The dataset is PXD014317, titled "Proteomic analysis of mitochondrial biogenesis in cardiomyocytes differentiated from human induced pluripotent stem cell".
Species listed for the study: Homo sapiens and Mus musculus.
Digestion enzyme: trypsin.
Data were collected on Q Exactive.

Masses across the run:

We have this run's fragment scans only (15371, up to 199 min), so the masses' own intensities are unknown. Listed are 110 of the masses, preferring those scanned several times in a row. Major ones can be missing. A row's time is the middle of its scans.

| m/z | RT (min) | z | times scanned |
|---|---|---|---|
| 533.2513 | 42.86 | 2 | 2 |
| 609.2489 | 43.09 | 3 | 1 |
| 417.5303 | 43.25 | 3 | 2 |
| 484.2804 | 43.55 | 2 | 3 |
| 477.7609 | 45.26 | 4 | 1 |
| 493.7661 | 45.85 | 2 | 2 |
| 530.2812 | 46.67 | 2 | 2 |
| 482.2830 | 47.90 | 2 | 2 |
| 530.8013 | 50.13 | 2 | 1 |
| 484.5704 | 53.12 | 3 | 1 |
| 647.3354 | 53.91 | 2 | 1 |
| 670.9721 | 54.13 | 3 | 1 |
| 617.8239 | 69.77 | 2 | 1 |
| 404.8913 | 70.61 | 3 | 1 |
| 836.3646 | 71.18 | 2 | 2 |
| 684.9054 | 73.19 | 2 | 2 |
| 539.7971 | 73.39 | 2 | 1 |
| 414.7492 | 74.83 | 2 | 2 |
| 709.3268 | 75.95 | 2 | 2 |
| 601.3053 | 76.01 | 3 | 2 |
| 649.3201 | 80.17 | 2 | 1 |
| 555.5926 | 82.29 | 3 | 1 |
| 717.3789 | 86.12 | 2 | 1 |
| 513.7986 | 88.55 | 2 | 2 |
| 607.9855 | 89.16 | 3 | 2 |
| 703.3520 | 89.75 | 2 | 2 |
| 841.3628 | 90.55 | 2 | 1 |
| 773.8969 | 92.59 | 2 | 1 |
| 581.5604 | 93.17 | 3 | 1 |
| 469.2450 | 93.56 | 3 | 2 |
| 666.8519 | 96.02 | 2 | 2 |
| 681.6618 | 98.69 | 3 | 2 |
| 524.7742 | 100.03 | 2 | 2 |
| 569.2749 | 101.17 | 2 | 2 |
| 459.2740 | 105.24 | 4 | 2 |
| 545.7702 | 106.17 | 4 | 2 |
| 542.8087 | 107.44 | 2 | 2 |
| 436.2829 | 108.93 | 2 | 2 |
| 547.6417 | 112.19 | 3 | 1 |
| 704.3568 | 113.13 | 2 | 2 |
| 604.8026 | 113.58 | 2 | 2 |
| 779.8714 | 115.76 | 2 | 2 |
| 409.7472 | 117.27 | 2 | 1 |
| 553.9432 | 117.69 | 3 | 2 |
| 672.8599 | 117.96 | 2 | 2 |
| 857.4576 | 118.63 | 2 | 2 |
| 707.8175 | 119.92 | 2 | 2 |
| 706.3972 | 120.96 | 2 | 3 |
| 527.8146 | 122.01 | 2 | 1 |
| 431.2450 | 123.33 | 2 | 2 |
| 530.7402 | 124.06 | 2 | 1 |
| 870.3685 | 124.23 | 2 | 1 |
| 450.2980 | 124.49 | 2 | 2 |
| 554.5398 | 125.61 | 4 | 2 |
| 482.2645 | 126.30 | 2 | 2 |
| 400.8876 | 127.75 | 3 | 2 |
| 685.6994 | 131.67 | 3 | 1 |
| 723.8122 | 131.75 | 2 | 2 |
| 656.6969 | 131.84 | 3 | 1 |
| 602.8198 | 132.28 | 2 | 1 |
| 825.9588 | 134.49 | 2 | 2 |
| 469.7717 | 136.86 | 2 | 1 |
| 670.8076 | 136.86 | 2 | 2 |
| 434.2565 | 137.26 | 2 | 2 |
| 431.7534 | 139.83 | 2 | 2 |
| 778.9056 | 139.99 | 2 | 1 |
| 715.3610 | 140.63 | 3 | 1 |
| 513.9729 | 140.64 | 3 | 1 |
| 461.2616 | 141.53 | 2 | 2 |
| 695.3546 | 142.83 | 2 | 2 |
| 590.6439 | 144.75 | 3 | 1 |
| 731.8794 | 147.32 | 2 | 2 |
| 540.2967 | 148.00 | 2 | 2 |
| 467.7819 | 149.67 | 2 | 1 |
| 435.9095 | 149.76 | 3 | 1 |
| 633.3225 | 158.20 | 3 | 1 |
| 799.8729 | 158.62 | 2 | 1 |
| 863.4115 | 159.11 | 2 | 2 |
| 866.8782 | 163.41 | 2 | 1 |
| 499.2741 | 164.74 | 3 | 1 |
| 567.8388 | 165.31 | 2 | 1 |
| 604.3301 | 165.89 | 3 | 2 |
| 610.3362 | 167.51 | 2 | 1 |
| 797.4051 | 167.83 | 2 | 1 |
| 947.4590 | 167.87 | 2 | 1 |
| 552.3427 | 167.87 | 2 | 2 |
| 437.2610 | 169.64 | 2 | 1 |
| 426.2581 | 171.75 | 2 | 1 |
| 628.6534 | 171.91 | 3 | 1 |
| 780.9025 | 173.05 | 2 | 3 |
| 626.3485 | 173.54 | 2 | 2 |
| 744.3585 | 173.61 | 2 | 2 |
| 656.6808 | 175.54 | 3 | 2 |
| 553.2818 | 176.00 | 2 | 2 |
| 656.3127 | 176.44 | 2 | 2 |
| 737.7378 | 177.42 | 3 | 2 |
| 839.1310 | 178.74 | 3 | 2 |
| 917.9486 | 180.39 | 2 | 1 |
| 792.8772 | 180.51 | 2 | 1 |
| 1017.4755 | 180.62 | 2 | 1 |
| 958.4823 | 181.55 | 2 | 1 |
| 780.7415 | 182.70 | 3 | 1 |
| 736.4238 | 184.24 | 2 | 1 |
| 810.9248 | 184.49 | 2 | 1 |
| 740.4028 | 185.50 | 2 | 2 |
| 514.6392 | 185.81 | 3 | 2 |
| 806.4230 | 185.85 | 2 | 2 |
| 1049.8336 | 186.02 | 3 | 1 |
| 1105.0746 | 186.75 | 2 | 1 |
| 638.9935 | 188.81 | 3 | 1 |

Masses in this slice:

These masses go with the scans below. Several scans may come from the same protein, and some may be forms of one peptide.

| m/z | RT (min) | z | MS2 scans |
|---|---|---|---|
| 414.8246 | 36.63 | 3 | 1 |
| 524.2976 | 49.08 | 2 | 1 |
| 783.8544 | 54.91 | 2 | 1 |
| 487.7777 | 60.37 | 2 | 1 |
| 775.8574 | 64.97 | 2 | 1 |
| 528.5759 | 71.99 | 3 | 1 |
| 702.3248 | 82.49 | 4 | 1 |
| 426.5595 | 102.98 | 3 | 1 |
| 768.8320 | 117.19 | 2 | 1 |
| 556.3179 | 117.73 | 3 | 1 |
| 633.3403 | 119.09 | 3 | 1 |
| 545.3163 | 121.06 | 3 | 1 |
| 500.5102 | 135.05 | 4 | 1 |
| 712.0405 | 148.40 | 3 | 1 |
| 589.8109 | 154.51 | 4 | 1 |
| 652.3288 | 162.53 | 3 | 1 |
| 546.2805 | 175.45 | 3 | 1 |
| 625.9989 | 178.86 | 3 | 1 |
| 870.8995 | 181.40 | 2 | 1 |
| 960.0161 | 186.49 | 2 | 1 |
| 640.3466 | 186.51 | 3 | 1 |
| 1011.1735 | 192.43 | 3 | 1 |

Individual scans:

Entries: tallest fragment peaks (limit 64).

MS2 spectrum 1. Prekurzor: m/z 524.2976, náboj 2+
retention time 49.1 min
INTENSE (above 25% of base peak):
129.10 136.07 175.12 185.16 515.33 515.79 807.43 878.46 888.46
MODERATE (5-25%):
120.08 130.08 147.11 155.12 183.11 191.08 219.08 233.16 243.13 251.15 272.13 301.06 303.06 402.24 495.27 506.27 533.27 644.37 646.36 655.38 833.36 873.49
Sequence: KFQEIINR, very high, 98%
Source protein: E3 ubiquitin-protein ligase UBR3 (UBR3, Q6ZT12)
Peaks accounted for: Imm-F = 120.08, y1 = 175.12, y2-NH3 = 272.13, y3 = 402.24, y4 = 515.33, precursor-NH3++ = 515.79, b4 = 533.27, y5 = 644.37, b5 = 646.36, b7 = 873.49

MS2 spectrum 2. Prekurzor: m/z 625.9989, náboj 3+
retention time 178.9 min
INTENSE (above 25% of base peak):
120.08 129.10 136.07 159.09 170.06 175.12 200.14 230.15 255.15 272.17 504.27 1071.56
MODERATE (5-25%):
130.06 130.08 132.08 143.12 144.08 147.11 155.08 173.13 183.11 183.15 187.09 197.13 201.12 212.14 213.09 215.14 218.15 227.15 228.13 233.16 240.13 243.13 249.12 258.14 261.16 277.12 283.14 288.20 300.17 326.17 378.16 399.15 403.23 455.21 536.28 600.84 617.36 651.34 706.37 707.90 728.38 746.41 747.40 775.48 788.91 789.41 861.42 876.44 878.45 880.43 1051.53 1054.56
Sequence: WLFETKPLDELTGQAK, very high, 99%
Source protein: Xin actin-binding repeat-containing protein 1 (XIRP1, Q702N8)
Peaks accounted for: Imm-F = 120.08, y1-H2O = 129.10, y1-NH3 = 130.08, y1 = 147.11, Imm-W = 159.09, int(LT-H2O) = 197.13, y2-NH3 = 201.12, int(TK-H2O) = 212.14, int(LT) = 215.14, y2 = 218.15, int(TK) = 230.15, int(LF-CO) = 233.16, int(EL) = 243.13, int(FE-CO) = 249.12, int(LF) = 261.16, a2 = 272.17, int(FE) = 277.12, b2 = 300.17, int(PLD) = 326.17, int(FET) = 378.16, y4 = 403.23, int(PLDE) = 455.21, y5 = 504.27, y10++ = 536.28, y6 = 617.36, y13-H2O++ = 706.37, y14++ = 788.91, y14++ 13C = 789.41, y8 = 861.42, y10 = 1071.56

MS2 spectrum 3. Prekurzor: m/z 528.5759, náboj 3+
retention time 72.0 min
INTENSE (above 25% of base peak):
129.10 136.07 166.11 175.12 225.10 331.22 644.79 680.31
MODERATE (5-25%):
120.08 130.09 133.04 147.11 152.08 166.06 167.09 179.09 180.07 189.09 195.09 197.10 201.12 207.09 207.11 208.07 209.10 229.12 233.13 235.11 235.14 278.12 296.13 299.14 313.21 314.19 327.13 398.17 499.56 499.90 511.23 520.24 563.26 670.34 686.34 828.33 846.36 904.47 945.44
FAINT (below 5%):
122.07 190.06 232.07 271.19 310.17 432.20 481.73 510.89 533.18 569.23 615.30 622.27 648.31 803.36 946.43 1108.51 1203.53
Sequence: SHAYYVC[Carbamidomethyl]AWDRR, very high, 99%
Source protein: Myeloid-associated differentiation marker (MYADM, Q96S97)
Peaks accounted for: Imm-C(cam) = 133.04, Imm-Y = 136.07, y2++ = 166.11, y1 = 175.12, a2 = 197.10, b2-H2O = 207.09, int(AY-CO) = 207.11, int(HA) = 209.10, b2 = 225.10, int(C[Carbamidomethyl]A) = 232.07, int(AY) = 235.11, b3-H2O = 278.12, b3 = 296.13, int(YY-CO) = 299.14, y2-H2O = 313.21, y2-NH3 = 314.19, int(YY) = 327.13, y2 = 331.22, int(AYY) = 398.17, y6++ = 432.20, y7++ = 481.73, y11+++ = 499.56, y11+++ 13C = 499.90, int(C[Carbamidomethyl]AWD) = 533.18, y8++ = 563.26, y4-NH3 = 615.30, y9++ = 644.79, y10++ = 680.31, y5-NH3 = 686.34, y6-NH3 = 846.36, y7-NH3 = 945.44

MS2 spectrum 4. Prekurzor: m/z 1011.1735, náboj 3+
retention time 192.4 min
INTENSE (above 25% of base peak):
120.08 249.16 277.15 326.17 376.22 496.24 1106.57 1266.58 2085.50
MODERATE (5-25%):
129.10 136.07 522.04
Sequence: YLVLFFYPLDFTFVC[Carbamidomethyl]PTEIVAFSDK, low, 60%; another sequence or form, low, 40%
Source protein: Thioredoxin-dependent peroxide reductase, mitochondrial (PRDX3, P30048), if the peptide is right
Peaks accounted for: Imm-F = 120.08, y1-H2O = 129.10, Imm-Y = 136.07, a2 = 249.16, b2 = 277.15, int(PLD) = 326.17, b3 = 376.22, y4 = 496.24, y10 = 1106.57, y11 = 1266.58

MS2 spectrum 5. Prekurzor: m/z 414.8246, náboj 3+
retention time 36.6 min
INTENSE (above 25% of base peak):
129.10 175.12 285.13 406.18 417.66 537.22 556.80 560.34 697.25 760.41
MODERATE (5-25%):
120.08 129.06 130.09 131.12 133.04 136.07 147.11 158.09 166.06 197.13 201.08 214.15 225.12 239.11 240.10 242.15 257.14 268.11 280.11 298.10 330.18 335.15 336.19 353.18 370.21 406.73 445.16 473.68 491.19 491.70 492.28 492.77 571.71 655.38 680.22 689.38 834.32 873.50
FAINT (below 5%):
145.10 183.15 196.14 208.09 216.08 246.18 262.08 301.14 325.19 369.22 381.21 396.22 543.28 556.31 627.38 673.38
Sequence: TC[Carbamidomethyl]FHC[Carbamidomethyl]MAC[Carbamidomethyl]R, very high, 99%
Source protein: Cysteine and glycine-rich protein 3 (CSRP3, P50461)
Peaks accounted for: Imm-F = 120.08, Imm-C(cam) = 133.04, y1-NH3 = 158.09, y1 = 175.12, b2 = 262.08, y2 = 335.15, y3 = 406.18, y6++ = 417.66, int(C[Carbamidomethyl]FH) = 445.16, y7++ = 491.19, y7++ 13C = 491.70, y4 = 537.22, y5-NH3 = 680.22, y5 = 697.25, y6 = 834.32

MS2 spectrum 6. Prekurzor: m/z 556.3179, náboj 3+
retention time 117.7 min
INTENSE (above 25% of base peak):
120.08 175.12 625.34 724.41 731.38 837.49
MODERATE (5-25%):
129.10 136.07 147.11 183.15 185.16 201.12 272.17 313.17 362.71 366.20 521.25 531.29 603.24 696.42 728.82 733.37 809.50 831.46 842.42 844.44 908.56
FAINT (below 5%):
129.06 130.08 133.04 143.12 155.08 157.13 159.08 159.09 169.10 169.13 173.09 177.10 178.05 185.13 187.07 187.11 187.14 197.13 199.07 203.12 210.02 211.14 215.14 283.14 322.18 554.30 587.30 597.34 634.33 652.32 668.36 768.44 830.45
Sequence: ARPASAAVLVPLC[Carbamidomethyl]SVR, very high, 99%
Source protein: Mitochondrial coenzyme A diphosphatase NUDT8 (NUDT8, Q8WV74)
Peaks accounted for: Imm-C(cam) = 133.04, int(AS) = 159.08, int(PA) = 169.10, int(VP-CO) = 169.13, y1 = 175.12, int(PL-CO) = 183.15, int(SV) = 187.11, int(VP) = 197.13, int(PL) = 211.14, b7++ = 313.17, b8++ = 362.71, y6++ = 366.20, y4 = 521.25, b6 = 554.30, a7 = 597.34, b7 = 625.34, y5 = 634.33, a8 = 696.42, b8 = 724.41, y6 = 731.38, y7 = 830.45, b9 = 837.49

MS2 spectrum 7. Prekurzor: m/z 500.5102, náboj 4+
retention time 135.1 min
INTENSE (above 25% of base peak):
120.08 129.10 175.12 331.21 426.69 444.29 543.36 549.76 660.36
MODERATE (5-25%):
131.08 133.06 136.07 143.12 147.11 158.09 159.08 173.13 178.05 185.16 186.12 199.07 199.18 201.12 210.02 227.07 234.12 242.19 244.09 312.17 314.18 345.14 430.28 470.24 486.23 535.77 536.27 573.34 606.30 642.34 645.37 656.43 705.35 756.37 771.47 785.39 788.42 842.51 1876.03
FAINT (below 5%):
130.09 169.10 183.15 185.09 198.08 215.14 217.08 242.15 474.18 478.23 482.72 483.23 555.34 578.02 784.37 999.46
Sequence: DQDKVHEFVLQSELGVR, very high, 99%
Source protein: Leucine--tRNA ligase, mitochondrial (LARS2, Q15031)
Peaks accounted for: Imm-F = 120.08, y1-NH3 = 158.09, y1 = 175.12, int(SE-H2O) = 199.07, int(SE) = 217.08, b2-NH3 = 227.07, int(LQ) = 242.15, b2 = 244.09, y3-NH3 = 314.18, y3 = 331.21, int(QSE) = 345.14, b7++ = 426.69, y4 = 444.29, b9++ = 549.76, y5 = 573.34, b10++ = 606.30, y6 = 660.36, y7 = 788.42, b8 = 999.46

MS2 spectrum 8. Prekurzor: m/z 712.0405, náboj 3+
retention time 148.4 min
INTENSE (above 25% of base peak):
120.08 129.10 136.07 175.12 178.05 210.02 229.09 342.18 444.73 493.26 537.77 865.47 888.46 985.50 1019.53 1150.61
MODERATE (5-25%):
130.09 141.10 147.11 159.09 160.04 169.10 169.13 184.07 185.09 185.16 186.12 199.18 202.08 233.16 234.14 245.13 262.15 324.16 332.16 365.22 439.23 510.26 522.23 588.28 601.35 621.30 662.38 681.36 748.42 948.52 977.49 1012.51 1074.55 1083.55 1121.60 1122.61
Sequence: ARPYLFSNSLPPAVVGC[Carbamidomethyl]ASK, high, 90%
Source protein: 2-amino-3-ketobutyrate coenzyme A ligase, mitochondrial (GCAT, O75600)
Peaks accounted for: Imm-F = 120.08, y1-H2O = 129.10, y1-NH3 = 130.09, Imm-Y = 136.07, y1 = 147.11, y2 = 234.14, int(PPAV) = 365.22, y9++ = 444.73, y10++ = 493.26, b9-NH3++ = 510.26, y5 = 522.23, b5 = 601.35, y6 = 621.30, b6 = 748.42, y9 = 888.46, y10 = 985.50

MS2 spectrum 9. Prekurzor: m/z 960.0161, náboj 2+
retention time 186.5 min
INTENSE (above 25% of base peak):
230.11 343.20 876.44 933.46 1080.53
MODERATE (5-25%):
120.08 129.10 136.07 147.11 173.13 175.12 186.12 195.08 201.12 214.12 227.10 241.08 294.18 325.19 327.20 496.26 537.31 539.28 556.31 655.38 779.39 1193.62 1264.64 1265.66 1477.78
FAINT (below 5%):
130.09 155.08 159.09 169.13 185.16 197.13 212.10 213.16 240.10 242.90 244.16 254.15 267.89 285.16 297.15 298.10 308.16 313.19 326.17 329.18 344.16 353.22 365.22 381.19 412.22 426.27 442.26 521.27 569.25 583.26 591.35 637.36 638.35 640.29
Sequence: TQLVNVAIFGPPWMAFK, very high, 99%
Source protein: Cell surface glycoprotein MUC18 (MCAM, P43121)
Peaks accounted for: Imm-F = 120.08, y1-H2O = 129.10, y1-NH3 = 130.09, y1 = 147.11, int(GP) = 155.08, Imm-W = 159.09, int(LV-CO) = 185.16, int(VN-CO) = 186.12, b2-H2O = 212.10, int(LV) = 213.16, int(VN) = 214.12, b2 = 230.11, int(NVA) = 285.16, y2 = 294.18, int(VNV) = 313.19, b3-H2O = 325.19, b3-NH3 = 326.17, int(LVN) = 327.20, b3 = 343.20, y3 = 365.22, int(PPW) = 381.19, int(LVNV) = 426.27, b4 = 442.26, y4 = 496.26, b5-NH3 = 539.28, b5 = 556.31, int(PPWMA) = 583.26, b6-H2O = 637.36, b6-NH3 = 638.35, b6 = 655.38, y6 = 779.39, y7 = 876.44, y8 = 933.46, y9 = 1080.53, y10 = 1193.62, y11 = 1264.64

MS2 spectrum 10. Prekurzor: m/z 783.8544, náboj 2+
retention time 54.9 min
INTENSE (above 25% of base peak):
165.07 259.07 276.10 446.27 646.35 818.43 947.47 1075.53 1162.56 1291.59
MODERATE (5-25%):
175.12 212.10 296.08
Sequence: M[Oxidation]QESQETAAEGTLR, very high, 99%
Source protein: Xin actin-binding repeat-containing protein 1 (XIRP1, Q702N8)
Peaks accounted for: y1 = 175.12, b2-CH4SO = 212.10, b2-NH3 = 259.07, b2 = 276.10, y4 = 446.27, y6 = 646.35, y8 = 818.43, y9 = 947.47, y10 = 1075.53, y11 = 1162.56, y12 = 1291.59

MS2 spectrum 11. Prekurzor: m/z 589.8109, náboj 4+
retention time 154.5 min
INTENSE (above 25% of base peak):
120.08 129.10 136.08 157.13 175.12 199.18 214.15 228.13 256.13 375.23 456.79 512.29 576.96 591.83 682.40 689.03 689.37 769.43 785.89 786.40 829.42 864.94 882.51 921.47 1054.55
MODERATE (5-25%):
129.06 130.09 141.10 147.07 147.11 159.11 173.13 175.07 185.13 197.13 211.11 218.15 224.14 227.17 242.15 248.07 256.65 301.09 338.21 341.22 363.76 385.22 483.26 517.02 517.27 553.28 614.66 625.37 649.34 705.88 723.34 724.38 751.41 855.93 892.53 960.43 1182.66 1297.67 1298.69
Sequence: SSVQLLASC[Carbamidomethyl]IDKGDLSGLHSLR, very high, 99%
Source protein: Xin actin-binding repeat-containing protein 1 (XIRP1, Q702N8)
Peaks accounted for: a2 = 147.07, int(LA-CO) = 157.13, b2 = 175.07, y1 = 175.12, int(LA) = 185.13, int(LL-CO) = 199.18, int(QL-CO) = 214.15, int(LL) = 227.17, y6+++ = 228.13, int(QL) = 242.15, int(SC[Carbamidomethyl]) = 248.07, b3-H2O = 256.13, y4++ = 256.65, int(VQL) = 341.22, y3 = 375.23, y7++ = 385.22, y4 = 512.29, y15+++ = 553.28, y16+++ = 576.96, y11++ = 591.83, y17+++ = 614.66, y5 = 625.37, y12++ = 649.34, y6 = 682.40, y13++ = 705.88, y7-H2O = 751.41, y7 = 769.43, y14++ = 785.89, y15++ = 829.42, y16-H2O++ = 855.93, y16++ = 864.94, y8 = 882.51, y17++ = 921.47, y10 = 1054.55, y11 = 1182.66, y12 = 1297.67

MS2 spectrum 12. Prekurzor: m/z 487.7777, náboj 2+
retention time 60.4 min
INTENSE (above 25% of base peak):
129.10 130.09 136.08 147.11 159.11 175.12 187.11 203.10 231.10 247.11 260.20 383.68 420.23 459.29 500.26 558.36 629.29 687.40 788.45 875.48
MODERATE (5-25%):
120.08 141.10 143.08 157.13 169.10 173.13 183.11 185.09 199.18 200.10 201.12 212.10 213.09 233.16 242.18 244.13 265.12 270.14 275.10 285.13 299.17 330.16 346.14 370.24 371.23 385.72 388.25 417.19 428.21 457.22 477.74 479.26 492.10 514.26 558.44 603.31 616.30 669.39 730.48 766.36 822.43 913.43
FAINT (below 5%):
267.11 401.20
Sequence: VSTEVAQLK, very high, 99%
Source protein: Xin actin-binding repeat-containing protein 1 (XIRP1, Q702N8)
Peaks accounted for: y1-H2O = 129.10, y1-NH3 = 130.09, y1 = 147.11, a2 = 159.11, b2-H2O = 169.10, b2 = 187.11, int(AQ) = 200.10, int(TE-CO) = 203.10, int(TE-H2O) = 213.09, int(TE) = 231.10, y2-H2O = 242.18, y2 = 260.20, b3-H2O = 270.14, int(VAQ) = 299.17, int(TEV) = 330.16, y3-H2O = 370.24, y3-NH3 = 371.23, y7-H2O++ = 385.72, y3 = 388.25, int(TEVA) = 401.20, int(EVAQ) = 428.21, y4 = 459.29, precursor-NH3++ = 479.26, y5 = 558.36, y6-H2O = 669.39, y6 = 687.40, y7 = 788.45, y8 = 875.48

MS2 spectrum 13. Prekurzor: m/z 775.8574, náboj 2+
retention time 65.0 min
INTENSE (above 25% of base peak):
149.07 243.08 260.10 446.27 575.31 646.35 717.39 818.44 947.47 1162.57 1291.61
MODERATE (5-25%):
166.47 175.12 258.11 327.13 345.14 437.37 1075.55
Relative to scan 10, this peptide measures about 15.99 Da lighter. Recurring here: scan 10's y1, y4, y6, y8, y9, y10, y11 and y12. Shifted by that mass: scan 10's b2 to 260.10.
Sequence: MQESQETAAEGTLR, very high, 99%
Source protein: Xin actin-binding repeat-containing protein 1 (XIRP1, Q702N8)
Peaks accounted for: y1 = 175.12, b2-NH3 = 243.08, int(QE) = 258.11, b2 = 260.10, int(QES-H2O) = 327.13, int(QES) = 345.14, y4 = 446.27, y5 = 575.31, y6 = 646.35, y7 = 717.39, y8 = 818.44, y9 = 947.47, y10 = 1075.55, y11 = 1162.57, y12 = 1291.61

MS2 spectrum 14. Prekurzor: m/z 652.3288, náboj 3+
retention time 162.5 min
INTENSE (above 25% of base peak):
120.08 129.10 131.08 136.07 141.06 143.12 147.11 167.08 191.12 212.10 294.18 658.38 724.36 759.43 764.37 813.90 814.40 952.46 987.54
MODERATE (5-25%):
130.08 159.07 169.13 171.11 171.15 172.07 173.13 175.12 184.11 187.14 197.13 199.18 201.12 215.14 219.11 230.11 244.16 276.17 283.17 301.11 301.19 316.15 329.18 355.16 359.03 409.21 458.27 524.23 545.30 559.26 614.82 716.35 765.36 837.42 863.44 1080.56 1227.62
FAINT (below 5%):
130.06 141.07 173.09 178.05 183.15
Sequence: GTAVVNGEFKDLSLDDFK, very high, 99%
Source protein: Thioredoxin-dependent peroxide reductase, mitochondrial (PRDX3, P30048)
Peaks accounted for: Imm-F = 120.08, y1-H2O = 129.10, y1-NH3 = 130.08, a2 = 131.08, b2-H2O = 141.06, int(AV-CO) = 143.12, y1 = 147.11, b2 = 159.07, int(AV) = 171.11, int(NG) = 172.07, int(TA) = 173.09, int(LS-CO) = 173.13, int(LS) = 201.12, b3-H2O = 212.10, b3 = 230.11, y2-H2O = 276.17, y2 = 294.18, int(NGE) = 301.11, a4 = 301.19, int(DLS) = 316.15, b4 = 329.18, y3 = 409.21, y4 = 524.23, y6 = 724.36, y13++ = 764.37, y14++ = 813.90, y14++ 13C = 814.40, y7 = 837.42, y15++ = 863.44, y8 = 952.46, y9 = 1080.56, y10 = 1227.62

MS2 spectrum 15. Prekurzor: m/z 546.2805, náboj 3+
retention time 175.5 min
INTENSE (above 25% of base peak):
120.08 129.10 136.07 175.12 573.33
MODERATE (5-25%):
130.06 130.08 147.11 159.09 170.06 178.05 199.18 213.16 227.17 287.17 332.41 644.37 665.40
Sequence: KALM[Oxidation]LAM[Oxidation]GYHEKGR, low, 60%; another sequence or form, low, 40%
Source protein: NEDD8 ultimate buster 1 (NUB1, Q9Y5A7), if the peptide is right
Peaks accounted for: Imm-Y = 136.07, y1 = 175.12, b5++ = 287.17, b5 = 573.33, b6 = 644.37

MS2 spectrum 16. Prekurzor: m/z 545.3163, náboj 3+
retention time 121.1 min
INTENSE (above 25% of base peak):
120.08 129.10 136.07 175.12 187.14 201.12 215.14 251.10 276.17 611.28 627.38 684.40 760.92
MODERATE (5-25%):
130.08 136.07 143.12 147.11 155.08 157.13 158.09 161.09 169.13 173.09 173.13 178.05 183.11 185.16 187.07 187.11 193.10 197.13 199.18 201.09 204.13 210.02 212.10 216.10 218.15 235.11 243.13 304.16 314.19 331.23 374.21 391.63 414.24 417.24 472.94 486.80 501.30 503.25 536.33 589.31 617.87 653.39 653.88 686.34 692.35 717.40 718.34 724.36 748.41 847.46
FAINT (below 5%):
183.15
Sequence: ISQAYVVLGSATLRR, very high, 99%
Source protein: DnaJ homolog subfamily C member 30, mitochondrial (DNAJC30, Q96LL9)
Peaks accounted for: Imm-Y = 136.07, y1-NH3 = 158.09, a2 = 173.13, y1 = 175.12, b2-H2O = 183.11, b2 = 201.12, int(GSA) = 216.10, y2-NH3 = 314.19, y9++ = 486.80, y10++ = 536.33, y11++ = 617.87, y12++ = 653.39, y13++ = 717.40, y14++ = 760.92

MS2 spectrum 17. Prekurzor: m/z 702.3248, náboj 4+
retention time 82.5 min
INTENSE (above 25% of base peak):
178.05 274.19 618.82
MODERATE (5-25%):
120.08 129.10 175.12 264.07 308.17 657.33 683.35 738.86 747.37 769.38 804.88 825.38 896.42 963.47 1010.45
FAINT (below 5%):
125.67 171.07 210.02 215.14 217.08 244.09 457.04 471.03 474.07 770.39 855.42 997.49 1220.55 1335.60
Sequence: KFEEGSFANSTDQEPTRPQPGGGDVR, high, 90%
Source protein: Xin actin-binding repeat-containing protein 1 (XIRP1, Q702N8)
Peaks accounted for: Imm-F = 120.08, y1 = 175.12, int(TD) = 217.08, int(DQ) = 244.09, y2 = 274.19, y12++ = 618.82, y7 = 657.33, y13++ = 683.35, y14-NH3++ = 738.86, y14++ = 747.37, y15++ = 804.88, b7 = 825.38, y16++ = 855.42, b8 = 896.42, b9 = 1010.45

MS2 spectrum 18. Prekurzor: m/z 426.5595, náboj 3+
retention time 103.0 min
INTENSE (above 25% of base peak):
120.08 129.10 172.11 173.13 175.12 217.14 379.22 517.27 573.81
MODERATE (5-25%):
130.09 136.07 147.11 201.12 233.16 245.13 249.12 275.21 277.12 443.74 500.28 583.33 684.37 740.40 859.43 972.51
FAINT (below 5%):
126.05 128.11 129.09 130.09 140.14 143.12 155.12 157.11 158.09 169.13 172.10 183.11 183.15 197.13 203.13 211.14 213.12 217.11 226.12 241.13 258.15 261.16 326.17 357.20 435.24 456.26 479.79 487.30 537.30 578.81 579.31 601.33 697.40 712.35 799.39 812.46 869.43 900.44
Sequence: MLFETRPLDR, very high, 99%
Source protein: Xin actin-binding repeat-containing protein 1 (XIRP1, Q702N8)
Peaks accounted for: Imm-F = 120.08, y1-H2O = 157.11, y1-NH3 = 158.09, y1 = 175.12, int(PL-CO) = 183.15, int(PL) = 211.14, a2 = 217.14, int(LF-CO) = 233.16, b2 = 245.13, int(FE-CO) = 249.12, int(TR) = 258.15, int(LF) = 261.16, int(FE) = 277.12, int(PLD) = 326.17, y6++ = 379.22, y7++ = 443.74, y4 = 500.28, y8++ = 517.27, y9++ = 573.81, y6-NH3 = 740.40

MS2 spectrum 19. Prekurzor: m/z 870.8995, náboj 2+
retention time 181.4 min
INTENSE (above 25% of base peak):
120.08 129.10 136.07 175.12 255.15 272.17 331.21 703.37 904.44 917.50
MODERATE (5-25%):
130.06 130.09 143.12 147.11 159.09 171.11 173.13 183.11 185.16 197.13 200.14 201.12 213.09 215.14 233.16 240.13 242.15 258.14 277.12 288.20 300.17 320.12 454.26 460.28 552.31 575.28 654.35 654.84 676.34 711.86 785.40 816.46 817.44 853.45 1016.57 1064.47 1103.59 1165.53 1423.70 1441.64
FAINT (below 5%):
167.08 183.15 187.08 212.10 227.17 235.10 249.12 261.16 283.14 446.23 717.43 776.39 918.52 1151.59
Sequence: WLFETC[Carbamidomethyl]PMSELAEK, very high, 99%
Source protein: Xin actin-binding repeat-containing protein 1 (XIRP1, Q702N8)
Peaks accounted for: Imm-F = 120.08, y1-H2O = 129.10, y1-NH3 = 130.09, y1 = 147.11, Imm-W = 159.09, y2-H2O = 258.14, a2 = 272.17, b2 = 300.17, y4 = 460.28, y6 = 676.34, y8 = 904.44, y9 = 1064.47, y10 = 1165.53, y12 = 1441.64

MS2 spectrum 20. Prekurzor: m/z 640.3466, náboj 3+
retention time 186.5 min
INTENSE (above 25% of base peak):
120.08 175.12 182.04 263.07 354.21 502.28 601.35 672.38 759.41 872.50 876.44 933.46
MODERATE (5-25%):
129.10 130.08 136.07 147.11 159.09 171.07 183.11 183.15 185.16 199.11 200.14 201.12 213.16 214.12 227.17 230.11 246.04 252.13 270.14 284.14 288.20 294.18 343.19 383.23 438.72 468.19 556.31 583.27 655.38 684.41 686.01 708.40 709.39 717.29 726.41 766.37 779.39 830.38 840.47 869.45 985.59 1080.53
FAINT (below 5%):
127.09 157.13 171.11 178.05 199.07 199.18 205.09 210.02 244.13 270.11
The same neutral mass as scan 9, at another charge and at about the same time. The peaks in common include scan 9's b5, b6, y1, y2, y6, y7, y8 and y9.
Sequence: TQLVNVAIFGPPWMAFK, very high, 99%
Source protein: Cell surface glycoprotein MUC18 (MCAM, P43121)
Peaks accounted for: Imm-F = 120.08, y1-H2O = 129.10, y1-NH3 = 130.08, y1 = 147.11, Imm-W = 159.09, y3++ = 183.11, b2 = 230.11, int(GPP) = 252.13, y2 = 294.18, b3 = 343.19, y7++ = 438.72, b5 = 556.31, int(PPWMA) = 583.27, b6 = 655.38, b7-H2O = 708.40, b7-NH3 = 709.39, b7 = 726.41, y6 = 779.39, y7 = 876.44, y8 = 933.46, y9 = 1080.53

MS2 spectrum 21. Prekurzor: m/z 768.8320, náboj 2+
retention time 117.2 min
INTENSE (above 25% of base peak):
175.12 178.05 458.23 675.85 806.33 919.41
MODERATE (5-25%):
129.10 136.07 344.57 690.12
Sequence: GM[Oxidation]DQGLLGMC[Carbamidomethyl]PGER, high, 90%
Source protein: Peptidyl-prolyl cis-trans isomerase FKBP10 (FKBP10, Q96AY3)
Peaks accounted for: y1 = 175.12, y4 = 458.23, y7 = 806.33, b9 = 919.41

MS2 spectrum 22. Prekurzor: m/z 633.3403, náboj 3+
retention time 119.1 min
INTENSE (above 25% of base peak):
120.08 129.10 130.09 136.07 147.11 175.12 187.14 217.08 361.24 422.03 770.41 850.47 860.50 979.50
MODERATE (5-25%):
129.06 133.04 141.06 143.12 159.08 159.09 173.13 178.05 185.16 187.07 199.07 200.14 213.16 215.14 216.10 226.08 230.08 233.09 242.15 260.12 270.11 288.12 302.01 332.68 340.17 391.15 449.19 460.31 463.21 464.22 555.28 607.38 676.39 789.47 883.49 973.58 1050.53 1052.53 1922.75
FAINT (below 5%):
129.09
Sequence: KNGGLGHM[Oxidation]NIALLSDLTK, high, 90%
Source protein: Thioredoxin-dependent peroxide reductase, mitochondrial (PRDX3, P30048)
Peaks accounted for: y1-H2O = 129.10, y1-NH3 = 130.09, y1 = 147.11, b7++ = 332.68, y3 = 361.24, b9++ = 463.21, b11++ = 555.28, y6 = 676.39, y7 = 789.47, y8 = 860.50, y9 = 973.58

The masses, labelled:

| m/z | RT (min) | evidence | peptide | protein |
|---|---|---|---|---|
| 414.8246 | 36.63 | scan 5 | TC[Carbamidomethyl]FHC[Carbamidomethyl]MAC[Carbamidomethyl]R | CSRP3 |
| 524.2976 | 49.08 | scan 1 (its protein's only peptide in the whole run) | KFQEIINR | UBR3 (rests on one peptide) |
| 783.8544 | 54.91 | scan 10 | M[Oxidation]QESQETAAEGTLR | XIRP1 |
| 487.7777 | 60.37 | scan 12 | VSTEVAQLK | XIRP1 |
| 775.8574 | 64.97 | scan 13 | MQESQETAAEGTLR | XIRP1 |
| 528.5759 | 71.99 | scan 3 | SHAYYVC[Carbamidomethyl]AWDRR | MYADM |
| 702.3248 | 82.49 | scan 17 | KFEEGSFANSTDQEPTRPQPGGGDVR | XIRP1 |
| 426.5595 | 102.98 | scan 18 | MLFETRPLDR | XIRP1 |
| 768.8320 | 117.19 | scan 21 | GM[Oxidation]DQGLLGMC[Carbamidomethyl]PGER | FKBP10 |
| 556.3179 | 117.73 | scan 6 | ARPASAAVLVPLC[Carbamidomethyl]SVR | NUDT8 |
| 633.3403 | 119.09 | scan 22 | KNGGLGHM[Oxidation]NIALLSDLTK | PRDX3 |
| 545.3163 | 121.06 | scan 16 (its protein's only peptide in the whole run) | ISQAYVVLGSATLRR | DNAJC30 (rests on one peptide) |
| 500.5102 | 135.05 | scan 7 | DQDKVHEFVLQSELGVR | LARS2 |
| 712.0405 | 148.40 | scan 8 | ARPYLFSNSLPPAVVGC[Carbamidomethyl]ASK | GCAT |
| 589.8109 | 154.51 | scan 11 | SSVQLLASC[Carbamidomethyl]IDKGDLSGLHSLR | XIRP1 |
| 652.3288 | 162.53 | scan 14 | GTAVVNGEFKDLSLDDFK | PRDX3 |
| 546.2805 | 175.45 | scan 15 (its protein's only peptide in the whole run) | KALM[Oxidation]LAM[Oxidation]GYHEKGR (uncertain) | NUB1, if the peptide is right (rests on one peptide) |
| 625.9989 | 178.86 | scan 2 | WLFETKPLDELTGQAK | XIRP1 |
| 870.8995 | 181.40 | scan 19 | WLFETC[Carbamidomethyl]PMSELAEK | XIRP1 |
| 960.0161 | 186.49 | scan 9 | TQLVNVAIFGPPWMAFK | MCAM |
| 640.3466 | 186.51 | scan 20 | TQLVNVAIFGPPWMAFK | MCAM |
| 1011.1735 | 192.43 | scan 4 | YLVLFFYPLDFTFVC[Carbamidomethyl]PTEIVAFSDK (uncertain) | PRDX3, if the peptide is right |

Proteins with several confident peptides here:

- Scans 2, 10, 11, 12, 13, 17, 18 and 19: 7 peptides of Xin actin-binding repeat-containing protein 1 (XIRP1, Q702N8). These scans cover residues 129-154, 158-173, 193-202, 596-609, 763-776, 924-945 and 1532-1540 of its 1843 residues.
- Scans 14 and 22: 2 peptides of Thioredoxin-dependent peroxide reductase, mitochondrial (PRDX3, P30048). These scans cover residues 74-91 and 149-166 of its 256 residues. Scan 4 may belong here too.